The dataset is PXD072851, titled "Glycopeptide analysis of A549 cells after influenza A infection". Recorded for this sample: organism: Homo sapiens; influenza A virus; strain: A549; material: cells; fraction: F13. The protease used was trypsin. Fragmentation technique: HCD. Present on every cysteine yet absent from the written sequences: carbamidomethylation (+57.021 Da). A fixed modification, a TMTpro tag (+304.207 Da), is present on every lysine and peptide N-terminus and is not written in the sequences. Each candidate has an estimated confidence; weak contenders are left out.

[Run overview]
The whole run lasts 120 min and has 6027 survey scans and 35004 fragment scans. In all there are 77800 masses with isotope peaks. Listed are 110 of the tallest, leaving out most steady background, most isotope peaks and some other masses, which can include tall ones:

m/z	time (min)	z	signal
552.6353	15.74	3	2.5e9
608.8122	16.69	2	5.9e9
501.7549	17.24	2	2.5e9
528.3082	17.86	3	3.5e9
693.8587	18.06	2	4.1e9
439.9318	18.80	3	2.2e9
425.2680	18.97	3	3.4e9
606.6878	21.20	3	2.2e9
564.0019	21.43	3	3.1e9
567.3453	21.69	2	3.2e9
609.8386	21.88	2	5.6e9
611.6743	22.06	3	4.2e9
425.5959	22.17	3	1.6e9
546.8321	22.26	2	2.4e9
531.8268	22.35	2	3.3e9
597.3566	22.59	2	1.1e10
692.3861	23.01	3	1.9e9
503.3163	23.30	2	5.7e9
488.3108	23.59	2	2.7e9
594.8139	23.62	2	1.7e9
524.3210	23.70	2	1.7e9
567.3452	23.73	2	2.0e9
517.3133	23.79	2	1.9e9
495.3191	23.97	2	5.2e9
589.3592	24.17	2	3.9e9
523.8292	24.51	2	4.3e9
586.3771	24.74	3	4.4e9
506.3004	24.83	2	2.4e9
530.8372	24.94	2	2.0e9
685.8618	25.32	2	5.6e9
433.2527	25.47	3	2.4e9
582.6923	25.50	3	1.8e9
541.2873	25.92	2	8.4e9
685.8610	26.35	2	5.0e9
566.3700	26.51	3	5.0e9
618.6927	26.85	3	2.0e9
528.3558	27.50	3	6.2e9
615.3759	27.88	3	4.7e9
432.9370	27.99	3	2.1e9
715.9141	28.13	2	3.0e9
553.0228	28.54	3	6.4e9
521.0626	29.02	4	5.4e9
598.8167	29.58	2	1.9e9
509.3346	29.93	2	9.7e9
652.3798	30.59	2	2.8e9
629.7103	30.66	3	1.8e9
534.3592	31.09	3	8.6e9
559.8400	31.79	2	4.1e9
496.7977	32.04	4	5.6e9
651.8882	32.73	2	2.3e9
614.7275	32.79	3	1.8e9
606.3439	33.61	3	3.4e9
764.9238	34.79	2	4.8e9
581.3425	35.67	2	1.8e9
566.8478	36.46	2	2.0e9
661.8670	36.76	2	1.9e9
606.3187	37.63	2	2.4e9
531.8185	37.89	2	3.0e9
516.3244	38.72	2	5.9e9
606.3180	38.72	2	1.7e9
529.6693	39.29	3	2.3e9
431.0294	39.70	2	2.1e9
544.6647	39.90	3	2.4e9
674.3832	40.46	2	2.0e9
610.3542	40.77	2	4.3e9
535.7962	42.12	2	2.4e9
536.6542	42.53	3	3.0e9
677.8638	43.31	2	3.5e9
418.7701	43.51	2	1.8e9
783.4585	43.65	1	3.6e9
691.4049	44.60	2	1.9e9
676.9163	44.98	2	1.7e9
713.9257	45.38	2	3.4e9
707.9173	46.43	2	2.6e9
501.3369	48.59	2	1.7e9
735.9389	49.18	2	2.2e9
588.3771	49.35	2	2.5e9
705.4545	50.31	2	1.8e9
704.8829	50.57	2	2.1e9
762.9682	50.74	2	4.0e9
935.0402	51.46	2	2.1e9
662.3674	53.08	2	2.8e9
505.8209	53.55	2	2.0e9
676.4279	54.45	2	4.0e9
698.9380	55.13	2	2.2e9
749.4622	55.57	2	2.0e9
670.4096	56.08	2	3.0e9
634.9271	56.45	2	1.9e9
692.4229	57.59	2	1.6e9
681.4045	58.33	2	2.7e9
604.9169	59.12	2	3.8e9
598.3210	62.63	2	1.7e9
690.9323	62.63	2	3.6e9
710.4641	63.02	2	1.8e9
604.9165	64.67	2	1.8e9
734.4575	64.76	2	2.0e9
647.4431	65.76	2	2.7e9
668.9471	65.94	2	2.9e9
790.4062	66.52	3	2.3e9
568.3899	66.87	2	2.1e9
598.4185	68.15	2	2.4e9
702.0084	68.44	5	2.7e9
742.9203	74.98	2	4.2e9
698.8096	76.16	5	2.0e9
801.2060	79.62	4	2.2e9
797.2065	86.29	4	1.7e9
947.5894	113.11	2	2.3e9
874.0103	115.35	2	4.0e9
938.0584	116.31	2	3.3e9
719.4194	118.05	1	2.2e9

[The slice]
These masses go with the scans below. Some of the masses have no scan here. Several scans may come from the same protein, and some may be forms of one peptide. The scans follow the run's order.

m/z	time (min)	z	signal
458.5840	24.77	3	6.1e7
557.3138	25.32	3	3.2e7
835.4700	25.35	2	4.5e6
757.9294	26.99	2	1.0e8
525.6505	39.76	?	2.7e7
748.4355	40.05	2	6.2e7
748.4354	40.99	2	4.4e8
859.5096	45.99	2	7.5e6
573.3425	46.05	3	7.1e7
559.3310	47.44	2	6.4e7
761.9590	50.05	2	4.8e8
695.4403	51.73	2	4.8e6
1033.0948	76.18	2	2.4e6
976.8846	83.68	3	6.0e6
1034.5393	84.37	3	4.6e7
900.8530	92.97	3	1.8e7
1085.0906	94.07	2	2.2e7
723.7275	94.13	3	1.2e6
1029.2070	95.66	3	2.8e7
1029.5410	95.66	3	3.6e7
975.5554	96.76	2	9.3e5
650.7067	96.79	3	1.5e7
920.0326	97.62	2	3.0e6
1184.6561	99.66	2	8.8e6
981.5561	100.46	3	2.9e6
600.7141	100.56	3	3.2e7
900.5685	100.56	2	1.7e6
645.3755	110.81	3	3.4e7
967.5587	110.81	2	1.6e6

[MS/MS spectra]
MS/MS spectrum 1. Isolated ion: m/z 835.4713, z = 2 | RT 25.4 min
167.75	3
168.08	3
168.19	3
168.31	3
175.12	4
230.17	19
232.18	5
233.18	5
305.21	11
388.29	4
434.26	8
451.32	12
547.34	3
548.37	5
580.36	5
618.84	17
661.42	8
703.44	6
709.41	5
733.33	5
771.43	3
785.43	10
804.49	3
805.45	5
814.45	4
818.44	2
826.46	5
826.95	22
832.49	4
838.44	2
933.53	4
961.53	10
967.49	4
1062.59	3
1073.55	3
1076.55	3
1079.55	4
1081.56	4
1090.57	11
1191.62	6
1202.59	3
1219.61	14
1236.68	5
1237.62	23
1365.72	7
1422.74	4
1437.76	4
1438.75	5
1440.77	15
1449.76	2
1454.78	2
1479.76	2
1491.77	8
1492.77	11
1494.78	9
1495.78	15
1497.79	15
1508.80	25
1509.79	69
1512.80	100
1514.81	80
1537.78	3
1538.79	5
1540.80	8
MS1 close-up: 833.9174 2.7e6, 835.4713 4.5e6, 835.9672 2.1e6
Top hit: ELREEEEK [99%]
Source protein: Zinc finger matrin-type protein 2 (ZMAT2, Q96NC0)
Ion assignments: {"305.21": "cleaved tag", "434.26": "b1+", "451.32": "y1+", "547.34": "b2+", "580.36": "y2+", "618.84": "y7++", "703.44": "b3+", "709.41": "y3+", "804.49": "a4+", "826.46": "parent-H2O++", "826.95": "parent-NH3++", "832.49": "b4+", "838.44": "y4+", "933.53": "a5+", "961.53": "b5+", "967.49": "y5+", "1073.55": "b6-NH3+", "1090.57": "b6+", "1191.62": "a7+", "1202.59": "b7-NH3+", "1219.61": "b7+", "1236.68": "y7+"}

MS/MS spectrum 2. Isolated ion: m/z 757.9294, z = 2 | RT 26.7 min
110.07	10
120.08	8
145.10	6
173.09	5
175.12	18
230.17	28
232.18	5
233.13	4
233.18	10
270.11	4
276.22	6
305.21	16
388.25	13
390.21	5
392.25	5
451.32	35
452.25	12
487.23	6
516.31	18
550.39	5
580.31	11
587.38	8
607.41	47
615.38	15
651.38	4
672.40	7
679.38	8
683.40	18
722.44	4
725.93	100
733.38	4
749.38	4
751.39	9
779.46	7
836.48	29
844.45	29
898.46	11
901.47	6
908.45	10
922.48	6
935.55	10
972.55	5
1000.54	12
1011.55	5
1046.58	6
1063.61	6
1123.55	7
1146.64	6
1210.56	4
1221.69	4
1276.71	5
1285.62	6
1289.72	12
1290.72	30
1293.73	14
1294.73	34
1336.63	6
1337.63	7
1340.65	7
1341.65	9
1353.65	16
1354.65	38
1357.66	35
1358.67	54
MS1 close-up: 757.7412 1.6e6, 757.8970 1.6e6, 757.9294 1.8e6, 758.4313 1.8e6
Top hit: M[Oxidation]QVGGDGVK [99%]
Source protein: Neuroblast differentiation-associated protein AHNAK (AHNAK, Q09666)
Ion assignments: {"305.21": "cleaved tag", "451.32": "y1+", "452.25": "b1+", "516.31": "b2-CH4SO+", "550.39": "y2+", "580.31": "b2+", "607.41": "y3+", "615.38": "b3-CH4SO+", "651.38": "a3+", "672.40": "b4-CH4SO+", "679.38": "b3+", "722.44": "y4+", "725.93": "parent-CH4SO++", "779.46": "y5+", "836.48": "y6+", "844.45": "b6-CH4SO+", "901.47": "b7-CH4SO+", "908.45": "b6+", "935.55": "y7+", "1000.54": "b8-CH4SO+", "1046.58": "y8-NH3+", "1063.61": "y8+"}

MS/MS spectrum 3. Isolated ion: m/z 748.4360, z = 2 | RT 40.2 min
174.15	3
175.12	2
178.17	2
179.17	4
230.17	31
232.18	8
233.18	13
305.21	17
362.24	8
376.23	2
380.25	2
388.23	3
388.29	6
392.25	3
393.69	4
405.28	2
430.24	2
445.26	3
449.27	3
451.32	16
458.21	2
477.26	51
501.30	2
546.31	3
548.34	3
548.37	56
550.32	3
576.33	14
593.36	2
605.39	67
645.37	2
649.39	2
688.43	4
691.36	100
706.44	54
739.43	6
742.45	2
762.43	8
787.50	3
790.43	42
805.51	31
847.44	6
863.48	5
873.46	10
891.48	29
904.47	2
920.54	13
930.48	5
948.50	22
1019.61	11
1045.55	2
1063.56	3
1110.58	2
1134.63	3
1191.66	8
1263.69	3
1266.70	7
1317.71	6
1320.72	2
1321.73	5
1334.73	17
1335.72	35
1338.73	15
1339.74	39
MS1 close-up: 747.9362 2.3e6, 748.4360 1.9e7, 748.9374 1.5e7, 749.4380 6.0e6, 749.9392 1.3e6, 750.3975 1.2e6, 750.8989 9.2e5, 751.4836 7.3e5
Top hit: GDVDVTGPK [99%]
Source protein: Neuroblast differentiation-associated protein AHNAK (AHNAK, Q09666)
Ion assignments: {"305.21": "cleaved tag", "362.24": "b1+", "449.27": "a2+", "451.32": "y1+", "477.26": "b2+", "501.30": "y7-H2O++", "548.34": "a3+", "548.37": "y2+", "576.33": "b3+", "605.39": "y3+", "688.43": "y4-H2O+", "691.36": "b4+", "706.44": "y4+", "739.43": "parent-H2O++", "762.43": "a5+", "787.50": "y5-H2O+", "790.43": "b5+", "805.51": "y5+", "863.48": "a6+", "873.46": "b6-H2O+", "891.48": "b6+", "920.54": "y6+", "930.48": "b7-H2O+", "948.50": "b7+", "1019.61": "y7+", "1045.55": "b8+", "1134.63": "y8+"}

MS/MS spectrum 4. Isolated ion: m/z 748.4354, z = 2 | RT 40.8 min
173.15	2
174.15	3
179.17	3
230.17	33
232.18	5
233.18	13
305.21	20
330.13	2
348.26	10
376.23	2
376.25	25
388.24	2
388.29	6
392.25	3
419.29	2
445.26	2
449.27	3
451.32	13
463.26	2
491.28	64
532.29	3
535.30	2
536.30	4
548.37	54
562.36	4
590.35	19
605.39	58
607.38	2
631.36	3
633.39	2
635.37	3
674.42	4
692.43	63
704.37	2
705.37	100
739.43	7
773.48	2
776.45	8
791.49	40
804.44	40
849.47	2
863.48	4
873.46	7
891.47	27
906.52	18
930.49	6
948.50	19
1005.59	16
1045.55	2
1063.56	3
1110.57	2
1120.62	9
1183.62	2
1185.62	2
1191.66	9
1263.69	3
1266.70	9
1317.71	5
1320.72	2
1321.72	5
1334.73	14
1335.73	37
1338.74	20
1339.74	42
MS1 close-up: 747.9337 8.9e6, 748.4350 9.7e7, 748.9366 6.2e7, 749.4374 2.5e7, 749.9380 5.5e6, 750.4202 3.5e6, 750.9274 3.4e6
Top hit: ADVDVSGPK [99%]
Source protein: Neuroblast differentiation-associated protein AHNAK (AHNAK, Q09666)
Ion assignments: {"305.21": "cleaved tag", "330.13": "DVD internal", "348.26": "a1+", "376.25": "b1+", "451.32": "y1+", "491.28": "b2+", "548.37": "y2+", "562.36": "a3+", "590.35": "b3+", "605.39": "y3+", "674.42": "y4-H2O+", "692.43": "y4+", "705.37": "b4+", "739.43": "parent-H2O++", "773.48": "y5-H2O+", "776.45": "a5+", "791.49": "y5+", "804.44": "b5+", "863.48": "a6+", "873.46": "b6-H2O+", "891.47": "b6+", "906.52": "y6+", "930.49": "b7-H2O+", "948.50": "b7+", "1005.59": "y7+", "1045.55": "b8+", "1120.62": "y8+"}

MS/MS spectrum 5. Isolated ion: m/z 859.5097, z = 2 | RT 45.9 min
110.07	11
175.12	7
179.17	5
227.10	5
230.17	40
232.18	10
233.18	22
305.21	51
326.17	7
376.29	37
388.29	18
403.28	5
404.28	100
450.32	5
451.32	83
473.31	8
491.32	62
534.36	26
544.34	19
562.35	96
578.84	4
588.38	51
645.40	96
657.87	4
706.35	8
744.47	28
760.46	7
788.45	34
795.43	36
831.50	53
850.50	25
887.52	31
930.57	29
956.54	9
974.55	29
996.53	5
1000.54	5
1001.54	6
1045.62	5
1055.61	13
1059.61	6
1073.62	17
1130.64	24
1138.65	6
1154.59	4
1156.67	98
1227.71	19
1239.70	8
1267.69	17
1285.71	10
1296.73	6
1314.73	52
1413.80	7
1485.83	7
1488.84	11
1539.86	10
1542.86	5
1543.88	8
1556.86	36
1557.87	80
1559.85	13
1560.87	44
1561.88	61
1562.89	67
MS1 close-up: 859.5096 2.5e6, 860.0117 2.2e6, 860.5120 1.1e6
Top hit: VSAPEVSVGHK [99%]
Source protein: Neuroblast differentiation-associated protein AHNAK (AHNAK, Q09666)
Ion assignments: {"110.07": "imm. H", "227.10": "PE internal", "305.21": "cleaved tag", "326.17": "PEV internal", "376.29": "a1+", "404.28": "b1+", "451.32": "y1+", "473.31": "b2-H2O+", "491.32": "b2+", "534.36": "a3+", "544.34": "b3-H2O+", "562.35": "b3+", "578.84": "y8++", "588.38": "y2+", "645.40": "y3+", "657.87": "y10++", "744.47": "y4+", "760.46": "a5+", "788.45": "b5+", "831.50": "y5+", "850.50": "parent-H2O++", "887.52": "b6+", "930.57": "y6+", "956.54": "b7-H2O+", "974.55": "b7+", "1045.62": "a8+", "1055.61": "b8-H2O+", "1059.61": "y7+", "1073.62": "b8+", "1130.64": "b9+", "1138.65": "y8-H2O+", "1156.67": "y8+", "1227.71": "y9+", "1239.70": "a10+", "1267.69": "b10+", "1296.73": "y10-H2O+", "1314.73": "y10+"}

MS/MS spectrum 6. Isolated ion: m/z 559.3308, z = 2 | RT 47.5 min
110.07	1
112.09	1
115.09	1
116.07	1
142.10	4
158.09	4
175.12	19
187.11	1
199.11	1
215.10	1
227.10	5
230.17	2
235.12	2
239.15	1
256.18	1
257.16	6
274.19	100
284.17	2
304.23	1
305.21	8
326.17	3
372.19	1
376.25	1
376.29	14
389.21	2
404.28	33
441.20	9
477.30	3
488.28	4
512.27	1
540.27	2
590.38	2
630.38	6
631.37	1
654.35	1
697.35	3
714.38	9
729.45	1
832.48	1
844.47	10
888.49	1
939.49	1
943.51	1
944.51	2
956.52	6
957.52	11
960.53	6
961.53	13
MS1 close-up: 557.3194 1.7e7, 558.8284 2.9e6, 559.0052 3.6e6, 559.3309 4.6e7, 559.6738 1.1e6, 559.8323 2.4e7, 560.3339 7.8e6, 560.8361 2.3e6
Top hit: VPEVDVR [99%]
Source protein: Neuroblast differentiation-associated protein AHNAK (AHNAK, Q09666)
Ion assignments: {"112.09": "imm. R-NH3", "158.09": "y1-NH3+", "175.12": "y1+", "187.11": "VD-CO internal", "199.11": "PE-CO internal", "215.10": "VD internal", "227.10": "PE internal", "256.18": "y2-H2O+", "257.16": "y2-NH3+", "274.19": "y2+", "305.21": "cleaved tag", "326.17": "PEV internal", "372.19": "y3-NH3+", "376.29": "a1+", "389.21": "y3+", "404.28": "b1+", "441.20": "PEVD internal", "488.28": "y4+", "540.27": "PEVDV internal", "630.38": "b3+", "697.35": "y6-NH3+", "714.38": "y6+", "729.45": "b4+", "844.47": "b5+"}

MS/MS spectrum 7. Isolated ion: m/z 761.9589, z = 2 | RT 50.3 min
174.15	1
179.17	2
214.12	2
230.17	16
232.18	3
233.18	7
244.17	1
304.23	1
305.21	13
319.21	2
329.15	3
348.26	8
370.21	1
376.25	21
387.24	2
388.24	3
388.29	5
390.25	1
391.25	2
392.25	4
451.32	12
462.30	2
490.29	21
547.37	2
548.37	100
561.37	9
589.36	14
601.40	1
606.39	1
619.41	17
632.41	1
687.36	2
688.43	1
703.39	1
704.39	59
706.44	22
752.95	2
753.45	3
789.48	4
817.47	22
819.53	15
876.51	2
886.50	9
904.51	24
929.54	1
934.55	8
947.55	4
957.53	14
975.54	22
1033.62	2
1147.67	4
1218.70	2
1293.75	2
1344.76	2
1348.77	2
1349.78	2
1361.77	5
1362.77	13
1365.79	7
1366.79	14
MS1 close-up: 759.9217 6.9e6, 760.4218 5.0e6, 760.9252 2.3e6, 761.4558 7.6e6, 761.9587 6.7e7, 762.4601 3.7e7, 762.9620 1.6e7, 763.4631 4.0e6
Top hit: ANVDISAPK [99%]
Source protein: Neuroblast differentiation-associated protein AHNAK (AHNAK, Q09666)
Ion assignments: {"214.12": "NV internal", "305.21": "cleaved tag", "329.15": "NVD internal", "348.26": "a1+", "376.25": "b1+", "451.32": "y1+", "462.30": "a2+", "490.29": "b2+", "548.37": "y2+", "561.37": "a3+", "589.36": "b3+", "601.40": "y3-H2O+", "619.41": "y3+", "687.36": "b4-NH3+", "688.43": "y4-H2O+", "704.39": "b4+", "706.44": "y4+", "752.95": "parent-H2O++", "753.45": "parent-NH3++", "789.48": "a5+", "817.47": "b5+", "819.53": "y5+", "876.51": "a6+", "886.50": "b6-H2O+", "904.51": "b6+", "934.55": "y6+", "947.55": "a7+", "957.53": "b7-H2O+", "975.54": "b7+", "1033.62": "y7+", "1147.67": "y8+"}

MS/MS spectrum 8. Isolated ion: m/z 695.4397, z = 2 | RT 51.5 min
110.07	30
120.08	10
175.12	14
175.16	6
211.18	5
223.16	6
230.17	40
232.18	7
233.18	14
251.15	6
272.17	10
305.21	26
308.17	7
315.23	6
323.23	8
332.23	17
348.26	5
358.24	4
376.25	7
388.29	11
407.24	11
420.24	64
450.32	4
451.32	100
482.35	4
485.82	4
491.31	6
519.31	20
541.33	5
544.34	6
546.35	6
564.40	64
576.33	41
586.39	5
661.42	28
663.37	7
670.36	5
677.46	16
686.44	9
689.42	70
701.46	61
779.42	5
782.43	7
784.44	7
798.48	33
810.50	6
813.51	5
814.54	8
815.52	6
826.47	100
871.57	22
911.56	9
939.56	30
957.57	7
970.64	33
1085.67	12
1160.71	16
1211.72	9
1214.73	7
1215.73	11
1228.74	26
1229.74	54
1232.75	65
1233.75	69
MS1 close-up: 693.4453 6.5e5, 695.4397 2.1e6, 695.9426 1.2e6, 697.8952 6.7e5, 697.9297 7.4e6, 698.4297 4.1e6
Top hit: DVGLHLK [65%]; else DVGLHIK [35%]
Source protein: Neuroblast differentiation-associated protein AHNAK (AHNAK, Q09666) (or a close relative)
Ion assignments for the leading candidate: {"110.07": "imm. H", "223.16": "LH-CO internal", "251.15": "LH internal", "305.21": "cleaved tag", "308.17": "GLH internal", "407.24": "VGLH internal", "420.24": "b1+", "451.32": "y1+", "485.82": "y6++", "491.31": "a2+", "519.31": "b2+", "564.40": "y2+", "576.33": "b3+", "661.42": "a4+", "686.44": "parent-H2O++", "689.42": "b4+", "701.46": "y3+", "798.48": "a5+", "814.54": "y4+", "826.47": "b5+", "871.57": "y5+", "911.56": "a6+", "939.56": "b6+", "970.64": "y6+"}

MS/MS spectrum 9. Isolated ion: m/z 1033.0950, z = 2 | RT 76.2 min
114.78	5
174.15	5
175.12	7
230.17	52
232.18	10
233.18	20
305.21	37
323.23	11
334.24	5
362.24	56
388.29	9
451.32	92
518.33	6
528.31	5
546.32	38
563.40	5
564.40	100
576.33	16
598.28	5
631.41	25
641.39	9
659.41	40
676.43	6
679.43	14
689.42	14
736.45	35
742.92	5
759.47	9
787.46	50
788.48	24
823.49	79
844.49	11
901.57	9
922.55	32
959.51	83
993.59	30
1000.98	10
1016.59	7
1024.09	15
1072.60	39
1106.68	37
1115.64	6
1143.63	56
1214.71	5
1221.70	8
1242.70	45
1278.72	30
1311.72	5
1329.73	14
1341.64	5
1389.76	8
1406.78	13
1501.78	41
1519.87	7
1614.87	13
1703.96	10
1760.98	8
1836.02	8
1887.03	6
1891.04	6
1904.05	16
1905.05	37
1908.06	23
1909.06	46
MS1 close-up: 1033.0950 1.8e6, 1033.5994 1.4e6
Top hit: GPSLQGDLAVSGDIK [99%]
Source protein: Neuroblast differentiation-associated protein AHNAK (AHNAK, Q09666)
Ion assignments: {"305.21": "cleaved tag", "334.24": "a1+", "362.24": "b1+", "451.32": "y1+", "518.33": "a3+", "528.31": "b3-H2O+", "546.32": "b3+", "564.40": "y2+", "598.28": "PSLQGD internal", "631.41": "a4+", "641.39": "b4-H2O+", "659.41": "b4+", "679.43": "y3+", "736.45": "y4+", "759.47": "a5+", "787.46": "b5+", "823.49": "y5+", "844.49": "b6+", "922.55": "y6+", "959.51": "b7+", "993.59": "y7+", "1024.09": "parent-H2O++", "1072.60": "b8+", "1106.68": "y8+", "1115.64": "a9+", "1143.63": "b9+", "1214.71": "a10+", "1221.70": "y9+", "1242.70": "b10+", "1278.72": "y10+", "1311.72": "b11-H2O+", "1329.73": "b11+", "1389.76": "y11-NH3+", "1406.78": "y11+", "1501.78": "b13+", "1519.87": "y12+", "1614.87": "b14+", "1703.96": "y14+"}

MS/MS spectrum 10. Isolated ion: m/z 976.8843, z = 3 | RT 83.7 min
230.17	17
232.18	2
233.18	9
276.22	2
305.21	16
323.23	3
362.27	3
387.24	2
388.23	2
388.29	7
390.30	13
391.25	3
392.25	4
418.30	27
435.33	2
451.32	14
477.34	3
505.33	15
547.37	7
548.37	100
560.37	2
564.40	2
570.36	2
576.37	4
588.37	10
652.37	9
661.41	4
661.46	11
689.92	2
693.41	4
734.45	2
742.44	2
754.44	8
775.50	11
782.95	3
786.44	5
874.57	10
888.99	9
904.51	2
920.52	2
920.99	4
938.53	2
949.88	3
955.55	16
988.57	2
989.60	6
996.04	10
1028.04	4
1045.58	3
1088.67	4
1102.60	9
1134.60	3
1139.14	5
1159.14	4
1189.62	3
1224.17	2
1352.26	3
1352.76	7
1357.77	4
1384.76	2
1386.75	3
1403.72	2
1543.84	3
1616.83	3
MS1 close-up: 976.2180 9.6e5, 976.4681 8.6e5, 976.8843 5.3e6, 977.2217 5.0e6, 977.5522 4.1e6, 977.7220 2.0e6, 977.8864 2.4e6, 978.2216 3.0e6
Top hit: ISM[Oxidation]PGFKGEGPDVDVNLPK [99%]
Source protein: Neuroblast differentiation-associated protein AHNAK (AHNAK, Q09666)
Ion assignments: {"305.21": "cleaved tag", "390.30": "a1+", "418.30": "b1+", "451.32": "y1+", "477.34": "a2+", "505.33": "b2+", "548.37": "y2+", "588.37": "b3-CH4SO+", "652.37": "b3+", "661.46": "y3+", "693.41": "b7++", "734.45": "PGFK internal", "742.44": "b5-CH4SO+", "775.50": "y4+", "786.44": "b9++", "874.57": "y5+", "920.52": "PGFKGE internal", "920.99": "b12++", "955.55": "parent-CH4SO+++", "988.57": "y13++", "989.60": "y6+", "1028.04": "b14++", "1088.67": "y7+", "1134.60": "b16++", "1139.14": "y16++", "1357.77": "y10+", "1543.84": "y12+"}

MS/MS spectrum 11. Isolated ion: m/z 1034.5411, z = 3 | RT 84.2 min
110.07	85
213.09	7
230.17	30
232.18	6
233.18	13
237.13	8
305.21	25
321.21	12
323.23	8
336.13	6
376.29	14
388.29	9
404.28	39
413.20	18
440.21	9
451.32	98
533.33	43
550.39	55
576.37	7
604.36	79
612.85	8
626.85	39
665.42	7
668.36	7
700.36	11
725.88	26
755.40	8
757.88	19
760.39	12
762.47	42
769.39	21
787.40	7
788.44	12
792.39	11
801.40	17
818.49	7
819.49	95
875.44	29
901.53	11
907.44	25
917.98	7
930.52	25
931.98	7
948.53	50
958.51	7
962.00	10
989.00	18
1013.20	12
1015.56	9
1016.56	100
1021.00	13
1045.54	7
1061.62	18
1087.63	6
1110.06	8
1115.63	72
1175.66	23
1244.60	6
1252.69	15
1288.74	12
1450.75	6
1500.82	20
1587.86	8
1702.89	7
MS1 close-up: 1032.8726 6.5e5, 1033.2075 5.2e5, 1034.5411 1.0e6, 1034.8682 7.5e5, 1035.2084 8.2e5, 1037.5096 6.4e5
Top hit: VEAPSLDVHM[Oxidation]DSPDINIEGPDVK [99%]
Source protein: Neuroblast differentiation-associated protein AHNAK (AHNAK, Q09666)
Ion assignments: {"110.07": "imm. H", "213.09": "PD internal", "237.13": "VH internal", "305.21": "cleaved tag", "376.29": "a1+", "404.28": "b1+", "413.20": "PSLD internal", "440.21": "PDIN internal", "451.32": "y1+", "533.33": "b2+", "550.39": "y2+", "576.37": "a3+", "604.36": "b3+", "626.85": "b9++", "665.42": "y3+", "700.36": "b10++", "757.88": "b11++", "762.47": "y4+", "788.44": "b5+", "792.39": "b12-H2O++", "801.40": "b12++", "819.49": "y5+", "901.53": "b6+", "907.44": "b14++", "930.52": "y6-H2O+", "948.53": "y6+", "1013.20": "parent-CH4SO+++", "1016.56": "b7+", "1021.00": "b16++", "1061.62": "y7+", "1087.63": "a8+", "1115.63": "b8+", "1175.66": "y8+", "1252.69": "b9+", "1288.74": "y9+", "1450.75": "b11-CH4SO+", "1500.82": "y11+", "1587.86": "y12+", "1702.89": "y13+"}

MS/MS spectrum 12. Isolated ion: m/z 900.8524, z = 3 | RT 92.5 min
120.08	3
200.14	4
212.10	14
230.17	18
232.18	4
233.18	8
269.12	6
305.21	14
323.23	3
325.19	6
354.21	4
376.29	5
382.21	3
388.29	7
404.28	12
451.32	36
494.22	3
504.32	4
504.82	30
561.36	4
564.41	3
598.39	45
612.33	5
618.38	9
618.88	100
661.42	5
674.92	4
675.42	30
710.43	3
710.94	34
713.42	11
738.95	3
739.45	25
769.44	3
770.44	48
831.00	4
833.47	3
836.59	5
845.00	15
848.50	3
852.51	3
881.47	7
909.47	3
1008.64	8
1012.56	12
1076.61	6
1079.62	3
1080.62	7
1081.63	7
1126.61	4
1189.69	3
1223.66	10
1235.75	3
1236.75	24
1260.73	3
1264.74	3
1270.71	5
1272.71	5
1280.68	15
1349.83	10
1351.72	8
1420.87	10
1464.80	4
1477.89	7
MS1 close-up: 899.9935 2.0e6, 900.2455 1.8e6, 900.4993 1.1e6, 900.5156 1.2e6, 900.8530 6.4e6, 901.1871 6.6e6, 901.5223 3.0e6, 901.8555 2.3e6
Top hit: VKGDLDIAGPNLEGDFK [99%]
Source protein: Neuroblast differentiation-associated protein AHNAK (AHNAK, Q09666)
Ion assignments: {"120.08": "imm. F", "212.10": "PN internal", "269.12": "GPN internal", "305.21": "cleaved tag", "325.19": "PNL internal", "376.29": "a1+", "382.21": "GPNL internal", "404.28": "b1+", "451.32": "y1+", "504.82": "b4++", "561.36": "b5++", "598.39": "y2+", "612.33": "y8++", "618.88": "b6++", "675.42": "b7++", "710.94": "b8++", "713.42": "y3+", "739.45": "b9++", "770.44": "y4+", "836.59": "b2+", "845.00": "b11++", "881.47": "y5-H2O+", "1008.64": "b4+", "1012.56": "y6+", "1126.61": "y7+", "1223.66": "y8+", "1236.75": "b6+", "1280.68": "y9+", "1349.83": "b7+", "1351.72": "y10+", "1420.87": "b8+", "1464.80": "y11+", "1477.89": "b9+"}

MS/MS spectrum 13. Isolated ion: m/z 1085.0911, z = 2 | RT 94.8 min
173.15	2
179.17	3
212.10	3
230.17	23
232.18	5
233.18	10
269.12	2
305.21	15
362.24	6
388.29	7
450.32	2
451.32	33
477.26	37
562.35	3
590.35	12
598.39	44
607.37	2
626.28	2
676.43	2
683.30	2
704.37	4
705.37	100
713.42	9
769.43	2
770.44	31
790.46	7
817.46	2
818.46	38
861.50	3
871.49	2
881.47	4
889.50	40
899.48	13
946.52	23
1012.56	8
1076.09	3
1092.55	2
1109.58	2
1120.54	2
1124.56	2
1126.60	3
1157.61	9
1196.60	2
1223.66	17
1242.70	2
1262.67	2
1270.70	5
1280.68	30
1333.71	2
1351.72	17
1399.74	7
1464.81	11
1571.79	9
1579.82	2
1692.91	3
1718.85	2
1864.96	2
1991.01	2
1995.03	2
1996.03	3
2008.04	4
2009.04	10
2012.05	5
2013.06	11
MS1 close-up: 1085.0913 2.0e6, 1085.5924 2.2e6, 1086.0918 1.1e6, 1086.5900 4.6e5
Against scan 12, this peptide measures about 531.37 Da lighter. Shared peaks include that scan's y3+, y4+, y6+, y7+, y8+, y9+, y10+ and y11+. Shifted by that mass: scan 12's b4+ to 477.26 (b2+ here), b6+ to 705.37 (b4+ here), b7+ to 818.46 (b5+ here), b8+ to 889.50 (b6+ here), b9+ to 946.52 (b7+ here).
Top hit: GDLDIAGPNLEGDFK [99%]
Source protein: Neuroblast differentiation-associated protein AHNAK (AHNAK, Q09666)
Ion assignments: {"212.10": "PN internal", "269.12": "GPN internal", "305.21": "cleaved tag", "362.24": "b1+", "451.32": "y1+", "477.26": "b2+", "562.35": "a3+", "590.35": "b3+", "598.39": "y2+", "626.28": "PNLEGD internal", "705.37": "b4+", "713.42": "y3+", "770.44": "y4+", "790.46": "a5+", "818.46": "b5+", "861.50": "a6+", "871.49": "b6-H2O+", "881.47": "y5-H2O+", "889.50": "b6+", "899.48": "y5+", "946.52": "b7+", "1012.56": "y6+", "1076.09": "parent-H2O++", "1109.58": "y7-NH3+", "1126.60": "y7+", "1157.61": "b9+", "1223.66": "y8+", "1242.70": "a10+", "1262.67": "y9-H2O+", "1270.70": "b10+", "1280.68": "y9+", "1333.71": "y10-H2O+", "1351.72": "y10+", "1399.74": "b11+", "1464.81": "y11+", "1571.79": "b13+", "1579.82": "y12+", "1692.91": "y13+", "1718.85": "b14+"}

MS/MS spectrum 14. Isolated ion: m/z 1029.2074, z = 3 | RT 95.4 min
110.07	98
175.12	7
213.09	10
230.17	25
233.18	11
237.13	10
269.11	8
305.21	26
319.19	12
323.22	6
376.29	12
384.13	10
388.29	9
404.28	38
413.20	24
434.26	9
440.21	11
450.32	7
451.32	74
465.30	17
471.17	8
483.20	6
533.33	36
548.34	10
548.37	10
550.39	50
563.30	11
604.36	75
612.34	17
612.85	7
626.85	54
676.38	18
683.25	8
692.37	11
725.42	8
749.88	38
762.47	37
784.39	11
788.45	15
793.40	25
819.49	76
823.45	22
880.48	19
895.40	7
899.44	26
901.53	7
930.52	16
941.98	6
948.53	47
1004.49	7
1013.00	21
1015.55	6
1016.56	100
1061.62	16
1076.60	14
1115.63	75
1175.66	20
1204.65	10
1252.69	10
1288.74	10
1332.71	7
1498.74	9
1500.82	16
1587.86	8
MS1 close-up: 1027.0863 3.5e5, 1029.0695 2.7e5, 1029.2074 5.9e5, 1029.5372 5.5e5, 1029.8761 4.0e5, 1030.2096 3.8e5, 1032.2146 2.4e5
Compared with scan 11, this peptide measures about 16.00 Da lighter. Shared peaks include scan 11's y4+, y5+, y6+, y7+, y8+, y9+, y11+ and y12+. Shifted by that mass, divided by the ion's charge: scan 11's b10++ to 692.37, b11++ to 749.88, b12++ to 793.40, b14++ to 899.44, b16++ to 1013.00.
Top hit: VEAPSLDVHMDSPDINIEGPDVK [99%]
Source protein: Neuroblast differentiation-associated protein AHNAK (AHNAK, Q09666)
Ion assignments: {"110.07": "imm. H", "213.09": "PD internal", "237.13": "VH internal", "269.11": "HM internal", "305.21": "cleaved tag", "376.29": "a1+", "384.13": "HMD internal", "404.28": "b1+", "413.20": "PSLD internal", "440.21": "PDIN internal", "451.32": "y1+", "471.17": "HMDS internal", "483.20": "DVHM internal", "533.33": "b2+", "550.39": "y2+", "604.36": "b3+", "626.85": "b9++", "692.37": "b10++", "749.88": "b11++", "762.47": "y4+", "784.39": "b12-H2O++", "788.45": "b5+", "793.40": "b12++", "819.49": "y5+", "899.44": "b14++", "901.53": "b6+", "930.52": "y6-H2O+", "948.53": "y6+", "1004.49": "b16-NH3++", "1013.00": "b16++", "1016.56": "b7+", "1061.62": "y7+", "1115.63": "b8+", "1175.66": "y8+", "1252.69": "b9+", "1288.74": "y9+", "1498.74": "b11+", "1500.82": "y11+", "1587.86": "y12+"}

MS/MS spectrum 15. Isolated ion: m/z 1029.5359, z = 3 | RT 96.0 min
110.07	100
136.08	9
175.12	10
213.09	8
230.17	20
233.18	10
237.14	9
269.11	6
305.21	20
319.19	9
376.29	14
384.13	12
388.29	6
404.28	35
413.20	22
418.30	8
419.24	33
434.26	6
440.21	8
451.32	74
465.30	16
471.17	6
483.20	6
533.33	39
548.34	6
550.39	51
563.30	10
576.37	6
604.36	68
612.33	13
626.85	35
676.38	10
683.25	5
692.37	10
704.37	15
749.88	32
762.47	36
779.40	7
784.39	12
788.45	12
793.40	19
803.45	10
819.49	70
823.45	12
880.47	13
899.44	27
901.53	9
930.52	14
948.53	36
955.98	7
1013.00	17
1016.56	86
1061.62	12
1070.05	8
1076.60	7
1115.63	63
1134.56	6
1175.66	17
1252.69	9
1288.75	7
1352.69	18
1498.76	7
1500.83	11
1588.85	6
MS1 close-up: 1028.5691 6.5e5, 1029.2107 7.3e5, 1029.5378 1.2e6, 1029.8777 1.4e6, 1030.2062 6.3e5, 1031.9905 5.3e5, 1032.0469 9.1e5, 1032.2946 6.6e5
Top hit: VEAPSLDVHMDSPDINIEGPDVK selected as M+1 [90%]
Source protein: Neuroblast differentiation-associated protein AHNAK (AHNAK, Q09666)
Ion assignments: {"110.07": "imm. H", "213.09": "PD internal", "237.14": "VH internal", "269.11": "HM internal", "305.21": "cleaved tag", "376.29": "a1+", "384.13": "HMD internal", "404.28": "b1+", "413.20": "PSLD internal", "440.21": "PDIN internal", "451.32": "y1+", "471.17": "HMDS internal", "483.20": "DVHM internal", "533.33": "b2+", "550.39": "y2+", "576.37": "a3+", "604.36": "b3+", "626.85": "b9++", "692.37": "b10++", "749.88": "b11++", "762.47": "y4+", "784.39": "b12-H2O++", "788.45": "b5+", "793.40": "b12++", "819.49": "y5+", "899.44": "b14++", "901.53": "b6+", "930.52": "y6-H2O+", "948.53": "y6+", "955.98": "b15++", "1013.00": "b16++", "1016.56": "b7+", "1061.62": "y7+", "1115.63": "b8+", "1175.66": "y8+", "1252.69": "b9+", "1288.75": "y9+", "1498.76": "b11+", "1500.83": "y11+"}

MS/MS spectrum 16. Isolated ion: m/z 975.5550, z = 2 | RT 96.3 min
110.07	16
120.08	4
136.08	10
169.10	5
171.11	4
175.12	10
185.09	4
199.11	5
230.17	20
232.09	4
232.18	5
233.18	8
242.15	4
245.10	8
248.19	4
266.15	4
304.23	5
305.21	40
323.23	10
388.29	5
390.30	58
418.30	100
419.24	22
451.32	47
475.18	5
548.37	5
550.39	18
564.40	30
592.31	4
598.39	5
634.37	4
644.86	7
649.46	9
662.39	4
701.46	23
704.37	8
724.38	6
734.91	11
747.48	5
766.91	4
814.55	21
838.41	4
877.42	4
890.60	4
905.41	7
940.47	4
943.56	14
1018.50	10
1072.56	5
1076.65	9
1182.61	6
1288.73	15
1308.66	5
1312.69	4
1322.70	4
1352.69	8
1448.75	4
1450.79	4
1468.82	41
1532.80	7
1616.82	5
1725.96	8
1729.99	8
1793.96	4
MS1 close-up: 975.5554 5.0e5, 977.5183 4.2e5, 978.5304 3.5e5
Top hit: IPM[Oxidation]PDFDLHLK [99%]
Source protein: Neuroblast differentiation-associated protein AHNAK (AHNAK, Q09666)
Ion assignments: {"110.07": "imm. H", "120.08": "imm. F", "245.10": "PM[Oxidation] internal", "305.21": "cleaved tag", "390.30": "a1+", "418.30": "b1+", "451.32": "y1+", "475.18": "PDFD internal", "564.40": "y2+", "598.39": "b3-CH4SO+", "644.86": "y8++", "662.39": "b3+", "701.46": "y3+", "734.91": "y10-CH4SO++", "766.91": "y10++", "814.55": "y4+", "943.56": "parent-CH4SO++", "1072.56": "b7-CH4SO+", "1076.65": "y6+", "1288.73": "y8+", "1322.70": "b9-CH4SO+", "1468.82": "y10-CH4SO+", "1532.80": "y10+"}

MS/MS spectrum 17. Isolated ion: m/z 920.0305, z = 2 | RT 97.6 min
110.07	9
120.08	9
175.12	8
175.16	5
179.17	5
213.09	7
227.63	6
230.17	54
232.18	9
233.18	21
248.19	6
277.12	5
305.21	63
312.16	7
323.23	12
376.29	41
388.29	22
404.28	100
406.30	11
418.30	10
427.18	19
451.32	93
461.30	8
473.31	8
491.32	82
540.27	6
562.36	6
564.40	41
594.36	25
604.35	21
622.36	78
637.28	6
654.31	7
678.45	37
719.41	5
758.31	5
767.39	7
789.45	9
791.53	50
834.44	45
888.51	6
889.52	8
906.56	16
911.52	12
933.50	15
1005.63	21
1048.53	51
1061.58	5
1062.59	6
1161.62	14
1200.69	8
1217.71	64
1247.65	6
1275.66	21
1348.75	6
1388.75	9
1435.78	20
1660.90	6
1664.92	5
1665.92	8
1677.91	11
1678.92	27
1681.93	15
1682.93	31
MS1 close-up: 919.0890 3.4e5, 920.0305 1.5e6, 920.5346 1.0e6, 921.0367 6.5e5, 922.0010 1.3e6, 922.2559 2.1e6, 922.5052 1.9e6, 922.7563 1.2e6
Top hit: VSMPDVDLNLK [99%]
Source protein: Neuroblast differentiation-associated protein AHNAK (AHNAK, Q09666)
Ion assignments: {"213.09": "PD internal", "305.21": "cleaved tag", "312.16": "PDV internal", "376.29": "a1+", "404.28": "b1+", "427.18": "PDVD internal", "451.32": "y1+", "473.31": "b2-H2O+", "491.32": "b2+", "540.27": "PDVDL internal", "564.40": "y2+", "594.36": "a3+", "604.35": "b3-H2O+", "622.36": "b3+", "654.31": "PDVDLN internal", "678.45": "y3+", "719.41": "b4+", "791.53": "y4+", "834.44": "b5+", "906.56": "y5+", "911.52": "parent-NH3++", "933.50": "b6+", "1005.63": "y6+", "1048.53": "b7+", "1161.62": "b8+", "1200.69": "y8-NH3+", "1217.71": "y8+", "1275.66": "b9+", "1348.75": "y9+", "1388.75": "b10+", "1435.78": "y10+"}

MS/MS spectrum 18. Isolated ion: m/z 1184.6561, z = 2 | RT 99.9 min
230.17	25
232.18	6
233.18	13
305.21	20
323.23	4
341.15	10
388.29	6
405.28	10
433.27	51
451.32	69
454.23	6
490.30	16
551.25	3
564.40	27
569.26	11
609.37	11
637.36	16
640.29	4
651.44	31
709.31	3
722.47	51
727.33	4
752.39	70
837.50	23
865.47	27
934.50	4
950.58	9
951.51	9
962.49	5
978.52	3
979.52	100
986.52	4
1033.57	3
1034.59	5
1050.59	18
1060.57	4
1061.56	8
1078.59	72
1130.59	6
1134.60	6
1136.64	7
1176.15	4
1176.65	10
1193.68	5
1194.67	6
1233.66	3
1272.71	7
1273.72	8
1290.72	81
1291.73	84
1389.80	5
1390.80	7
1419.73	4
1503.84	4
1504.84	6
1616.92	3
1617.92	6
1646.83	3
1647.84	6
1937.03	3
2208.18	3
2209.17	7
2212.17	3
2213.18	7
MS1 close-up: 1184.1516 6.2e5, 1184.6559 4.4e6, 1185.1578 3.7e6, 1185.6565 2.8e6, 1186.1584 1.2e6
Top hit: QGFDLNVPGGEIDASLK [99%]
Source protein: Neuroblast differentiation-associated protein AHNAK (AHNAK, Q09666)
Ion assignments: {"305.21": "cleaved tag", "341.15": "PGGE internal", "405.28": "a1+", "433.27": "b1+", "451.32": "y1+", "454.23": "PGGEI internal", "490.30": "b2+", "564.40": "y2+", "569.26": "PGGEID internal", "609.37": "a3+", "637.36": "b3+", "651.44": "y3+", "722.47": "y4+", "752.39": "b4+", "837.50": "y5+", "865.47": "b5+", "950.58": "y6+", "962.49": "b6-NH3+", "979.52": "b6+", "1050.59": "a7+", "1060.57": "b7-H2O+", "1061.56": "b7-NH3+", "1078.59": "b7+", "1136.64": "y8+", "1176.15": "parent-NH3++", "1176.65": "y9-NH3+", "1193.68": "y9+", "1194.67": "y9+ isotope", "1272.71": "y10-H2O+", "1273.72": "y10-H2O+ isotope", "1290.72": "y10+", "1291.73": "y10+ isotope", "1389.80": "y11+", "1390.80": "y11+ isotope", "1503.84": "y12+", "1504.84": "y12+ isotope", "1616.92": "y13+", "1646.83": "b13+", "1647.84": "b13+ isotope"}

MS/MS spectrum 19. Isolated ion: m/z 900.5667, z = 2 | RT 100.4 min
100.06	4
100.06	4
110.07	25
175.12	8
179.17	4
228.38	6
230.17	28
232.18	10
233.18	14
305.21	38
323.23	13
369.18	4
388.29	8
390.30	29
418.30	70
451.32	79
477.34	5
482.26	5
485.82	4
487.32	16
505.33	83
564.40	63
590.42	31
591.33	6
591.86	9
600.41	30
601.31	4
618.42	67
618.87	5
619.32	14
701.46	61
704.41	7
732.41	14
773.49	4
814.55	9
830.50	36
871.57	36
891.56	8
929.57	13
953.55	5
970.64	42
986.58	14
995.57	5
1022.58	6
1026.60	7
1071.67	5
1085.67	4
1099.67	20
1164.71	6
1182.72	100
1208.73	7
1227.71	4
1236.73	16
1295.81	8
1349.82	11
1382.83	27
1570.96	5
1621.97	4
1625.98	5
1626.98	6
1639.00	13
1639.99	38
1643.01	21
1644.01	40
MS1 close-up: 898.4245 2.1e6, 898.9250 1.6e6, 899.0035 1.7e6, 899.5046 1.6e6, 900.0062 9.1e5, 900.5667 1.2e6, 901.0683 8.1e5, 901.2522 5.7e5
Top hit: ISIPDVGLHLK [99%]
Source protein: Neuroblast differentiation-associated protein AHNAK (AHNAK, Q09666)
Ion assignments: {"110.07": "imm. H", "305.21": "cleaved tag", "369.18": "PDVG internal", "390.30": "a1+", "418.30": "b1+", "451.32": "y1+", "477.34": "a2+", "482.26": "PDVGL internal", "485.82": "y6++", "487.32": "b2-H2O+", "505.33": "b2+", "564.40": "y2+", "590.42": "a3+", "591.86": "y8++", "600.41": "b3-H2O+", "618.42": "b3+", "618.87": "b9++", "619.32": "PDVGLH internal", "701.46": "y3+", "814.55": "y4+", "830.50": "b5+", "871.57": "y5+", "891.56": "parent-H2O++", "929.57": "b6+", "970.64": "y6+", "986.58": "b7+", "1071.67": "a8+", "1085.67": "y7+", "1099.67": "b8+", "1164.71": "y8-H2O+", "1182.72": "y8+", "1208.73": "a9+", "1236.73": "b9+", "1295.81": "y9+", "1349.82": "b10+", "1382.83": "y10+"}

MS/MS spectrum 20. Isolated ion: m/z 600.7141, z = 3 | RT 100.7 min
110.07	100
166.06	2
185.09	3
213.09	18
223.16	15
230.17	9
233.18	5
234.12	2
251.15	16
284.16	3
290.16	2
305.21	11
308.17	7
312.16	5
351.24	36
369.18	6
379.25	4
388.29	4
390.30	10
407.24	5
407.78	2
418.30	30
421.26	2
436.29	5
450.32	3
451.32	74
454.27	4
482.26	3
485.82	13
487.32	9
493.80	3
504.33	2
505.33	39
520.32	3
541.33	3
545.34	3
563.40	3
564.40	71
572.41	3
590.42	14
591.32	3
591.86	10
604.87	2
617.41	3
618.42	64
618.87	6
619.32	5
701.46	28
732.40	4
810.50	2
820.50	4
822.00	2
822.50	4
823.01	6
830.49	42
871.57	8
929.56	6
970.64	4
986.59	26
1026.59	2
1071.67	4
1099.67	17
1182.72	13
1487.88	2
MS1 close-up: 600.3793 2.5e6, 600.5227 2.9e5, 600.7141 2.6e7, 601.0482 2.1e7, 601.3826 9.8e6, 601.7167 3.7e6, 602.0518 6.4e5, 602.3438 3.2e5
The same neutral mass as scan 19, at another charge and at about the same time. Recurring here: scan 19's y1+, y2+, y3+, y5+, y6+, y6++, y8+ and y8++.
Top hit: ISIPDVGLHLK [99%]
Source protein: Neuroblast differentiation-associated protein AHNAK (AHNAK, Q09666)
Ion assignments: {"110.07": "imm. H", "185.09": "PD-CO internal", "213.09": "PD internal", "223.16": "LH-CO internal", "251.15": "LH internal", "305.21": "cleaved tag", "308.17": "GLH internal", "312.16": "PDV internal", "351.24": "y3++", "369.18": "PDVG internal", "390.30": "a1+", "407.24": "VGLH internal", "407.78": "y4++", "418.30": "b1+", "421.26": "GLHL internal", "436.29": "y5++", "451.32": "y1+", "482.26": "PDVGL internal", "485.82": "y6++", "487.32": "b2-H2O+", "505.33": "b2+", "564.40": "y2+", "590.42": "a3+", "591.86": "y8++", "618.42": "b3+", "618.87": "b9++", "619.32": "PDVGLH internal", "701.46": "y3+", "830.49": "b5+", "871.57": "y5+", "929.56": "b6+", "970.64": "y6+", "986.59": "b7+", "1071.67": "a8+", "1099.67": "b8+", "1182.72": "y8+"}

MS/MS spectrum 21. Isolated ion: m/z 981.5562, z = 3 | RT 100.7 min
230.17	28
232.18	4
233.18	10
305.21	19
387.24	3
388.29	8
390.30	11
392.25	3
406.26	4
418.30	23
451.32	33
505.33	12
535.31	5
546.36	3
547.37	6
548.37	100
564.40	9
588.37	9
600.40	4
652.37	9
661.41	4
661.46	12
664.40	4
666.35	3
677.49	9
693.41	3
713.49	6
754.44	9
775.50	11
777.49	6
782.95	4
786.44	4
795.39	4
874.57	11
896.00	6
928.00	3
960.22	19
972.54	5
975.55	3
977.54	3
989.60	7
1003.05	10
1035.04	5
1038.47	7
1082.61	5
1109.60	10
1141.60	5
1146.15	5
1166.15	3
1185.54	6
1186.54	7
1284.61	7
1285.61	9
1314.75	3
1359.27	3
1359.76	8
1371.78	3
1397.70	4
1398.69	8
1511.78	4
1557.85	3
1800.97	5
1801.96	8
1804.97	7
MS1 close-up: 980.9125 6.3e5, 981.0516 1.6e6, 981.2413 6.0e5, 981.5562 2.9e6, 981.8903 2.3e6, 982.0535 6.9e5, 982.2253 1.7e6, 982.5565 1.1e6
Top hit: ISM[Oxidation]PGFKGEGPEVDVNLPK [99%]
Source protein: Neuroblast differentiation-associated protein AHNAK (AHNAK, Q09666)
Ion assignments: {"305.21": "cleaved tag", "390.30": "a1+", "418.30": "b1+", "451.32": "y1+", "505.33": "b2+", "548.37": "y2+", "588.37": "b3-CH4SO+", "652.37": "b3+", "661.46": "y3+", "693.41": "b7++", "775.50": "y4+", "786.44": "b9++", "874.57": "y5+", "928.00": "b12++", "960.22": "parent-CH4SO+++", "975.55": "parent-H2O+++", "977.54": "b13++", "989.60": "y6+", "1035.04": "b14++", "1141.60": "b16++", "1146.15": "y16++", "1314.75": "y9+", "1371.78": "y10+", "1557.85": "y12+"}
Probably mixed in: TEMENEFVLIK/2 at m/z 981.05, with b2+ 535.31, y2+ 564.40, b3+ 666.35, y3+ 677.49, b4+ 795.39, b6+ 1038.47, b7+ 1185.54, b8+ 1284.61, b9+ 1397.70

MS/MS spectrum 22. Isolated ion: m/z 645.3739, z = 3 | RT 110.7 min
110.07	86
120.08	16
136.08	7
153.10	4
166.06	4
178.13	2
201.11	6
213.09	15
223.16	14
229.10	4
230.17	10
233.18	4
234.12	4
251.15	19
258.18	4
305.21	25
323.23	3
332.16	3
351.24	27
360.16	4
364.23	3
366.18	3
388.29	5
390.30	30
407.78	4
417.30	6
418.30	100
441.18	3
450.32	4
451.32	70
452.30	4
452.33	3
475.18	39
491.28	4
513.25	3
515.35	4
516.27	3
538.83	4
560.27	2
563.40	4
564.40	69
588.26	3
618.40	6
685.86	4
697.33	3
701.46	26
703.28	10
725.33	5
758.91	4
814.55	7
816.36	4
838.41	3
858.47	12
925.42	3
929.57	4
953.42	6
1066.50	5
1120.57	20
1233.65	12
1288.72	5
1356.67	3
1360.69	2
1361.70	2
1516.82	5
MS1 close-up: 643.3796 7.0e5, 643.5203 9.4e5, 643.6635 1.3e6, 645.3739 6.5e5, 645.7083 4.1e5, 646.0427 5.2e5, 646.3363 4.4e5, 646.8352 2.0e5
Compared with scan 16, the neutral mass is about 16.00 Da lighter. The peaks in common include scan 16's b1+, y1+, y2+, y3+, y4+ and y8+. Shifted by that mass, divided by the ion's charge: that scan's y10+ to 1516.82, y10++ to 758.91.
Top hit: IPMPDFDLHLK [99%]
Source protein: Neuroblast differentiation-associated protein AHNAK (AHNAK, Q09666)
Ion assignments: {"110.07": "imm. H", "120.08": "imm. F", "201.11": "PM-CO internal", "213.09": "PD internal", "223.16": "LH-CO internal", "229.10": "PM internal", "251.15": "LH internal", "305.21": "cleaved tag", "351.24": "y3++", "360.16": "PDF internal", "364.23": "LHL internal", "366.18": "DLH internal", "390.30": "a1+", "407.78": "y4++", "418.30": "b1+", "451.32": "y1+", "475.18": "PDFD internal", "513.25": "FDLH internal", "515.35": "b2+", "538.83": "y6++", "564.40": "y2+", "588.26": "PDFDL internal", "618.40": "a3+", "685.86": "b9++", "701.46": "y3+", "703.28": "PMPDFD internal", "725.33": "PDFDLH internal", "758.91": "y10++", "814.55": "y4+", "858.47": "b5+", "929.57": "y5+", "1120.57": "b7+", "1233.65": "b8+", "1288.72": "y8+", "1516.82": "y10+"}

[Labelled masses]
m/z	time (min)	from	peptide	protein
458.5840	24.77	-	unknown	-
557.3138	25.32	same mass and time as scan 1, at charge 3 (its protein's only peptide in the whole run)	ELREEEEK	ZMAT2 (rests on one peptide)
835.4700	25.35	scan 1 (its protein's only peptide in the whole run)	ELREEEEK	ZMAT2 (rests on one peptide)
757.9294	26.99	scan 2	M[Oxidation]QVGGDGVK	AHNAK
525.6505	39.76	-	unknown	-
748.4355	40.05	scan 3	GDVDVTGPK	AHNAK
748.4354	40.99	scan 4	ADVDVSGPK	AHNAK
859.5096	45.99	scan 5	VSAPEVSVGHK	AHNAK
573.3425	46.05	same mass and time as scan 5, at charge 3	VSAPEVSVGHK	AHNAK
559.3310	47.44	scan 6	VPEVDVR	AHNAK
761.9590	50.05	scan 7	ANVDISAPK	AHNAK
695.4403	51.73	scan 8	DVGLHLK (I or L uncertain)	AHNAK (or a close relative)
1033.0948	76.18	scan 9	GPSLQGDLAVSGDIK	AHNAK
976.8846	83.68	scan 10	ISM[Oxidation]PGFKGEGPDVDVNLPK	AHNAK
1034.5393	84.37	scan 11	VEAPSLDVHM[Oxidation]DSPDINIEGPDVK	AHNAK
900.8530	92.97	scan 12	VKGDLDIAGPNLEGDFK	AHNAK
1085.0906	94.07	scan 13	GDLDIAGPNLEGDFK	AHNAK
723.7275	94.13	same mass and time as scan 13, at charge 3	GDLDIAGPNLEGDFK	AHNAK
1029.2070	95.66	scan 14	VEAPSLDVHMDSPDINIEGPDVK	AHNAK
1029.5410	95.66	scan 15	VEAPSLDVHMDSPDINIEGPDVK selected as M+1	AHNAK
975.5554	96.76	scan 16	IPM[Oxidation]PDFDLHLK	AHNAK
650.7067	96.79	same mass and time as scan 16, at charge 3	IPM[Oxidation]PDFDLHLK	AHNAK
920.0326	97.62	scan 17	VSMPDVDLNLK	AHNAK
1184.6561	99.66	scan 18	QGFDLNVPGGEIDASLK	AHNAK
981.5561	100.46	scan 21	ISM[Oxidation]PGFKGEGPEVDVNLPK	AHNAK
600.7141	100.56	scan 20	ISIPDVGLHLK	AHNAK
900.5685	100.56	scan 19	ISIPDVGLHLK	AHNAK
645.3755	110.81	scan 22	IPMPDFDLHLK	AHNAK
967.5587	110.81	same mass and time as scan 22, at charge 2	IPMPDFDLHLK	AHNAK

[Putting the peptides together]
- Scans 2, 3, 4, 5, 6, 7, 8, 9, 10, 11, 12, 13, 14, 15, 16, 17, 18, 19, 20, 21 and 22: 17 peptides of Neuroblast differentiation-associated protein AHNAK (AHNAK, Q09666). These scans cover residues 331-341, 600-606, 1025-1033, 1409-1417, 1451-1461, 1781-1791, 2774-2792, 2851-2859, 2963-2973, 3158-3176, 3429-3445, 4949-4971, 5040-5056, 5338-5346 and 5367-5381 of its 5890 residues. 1 of the peptides could also come from a close relative.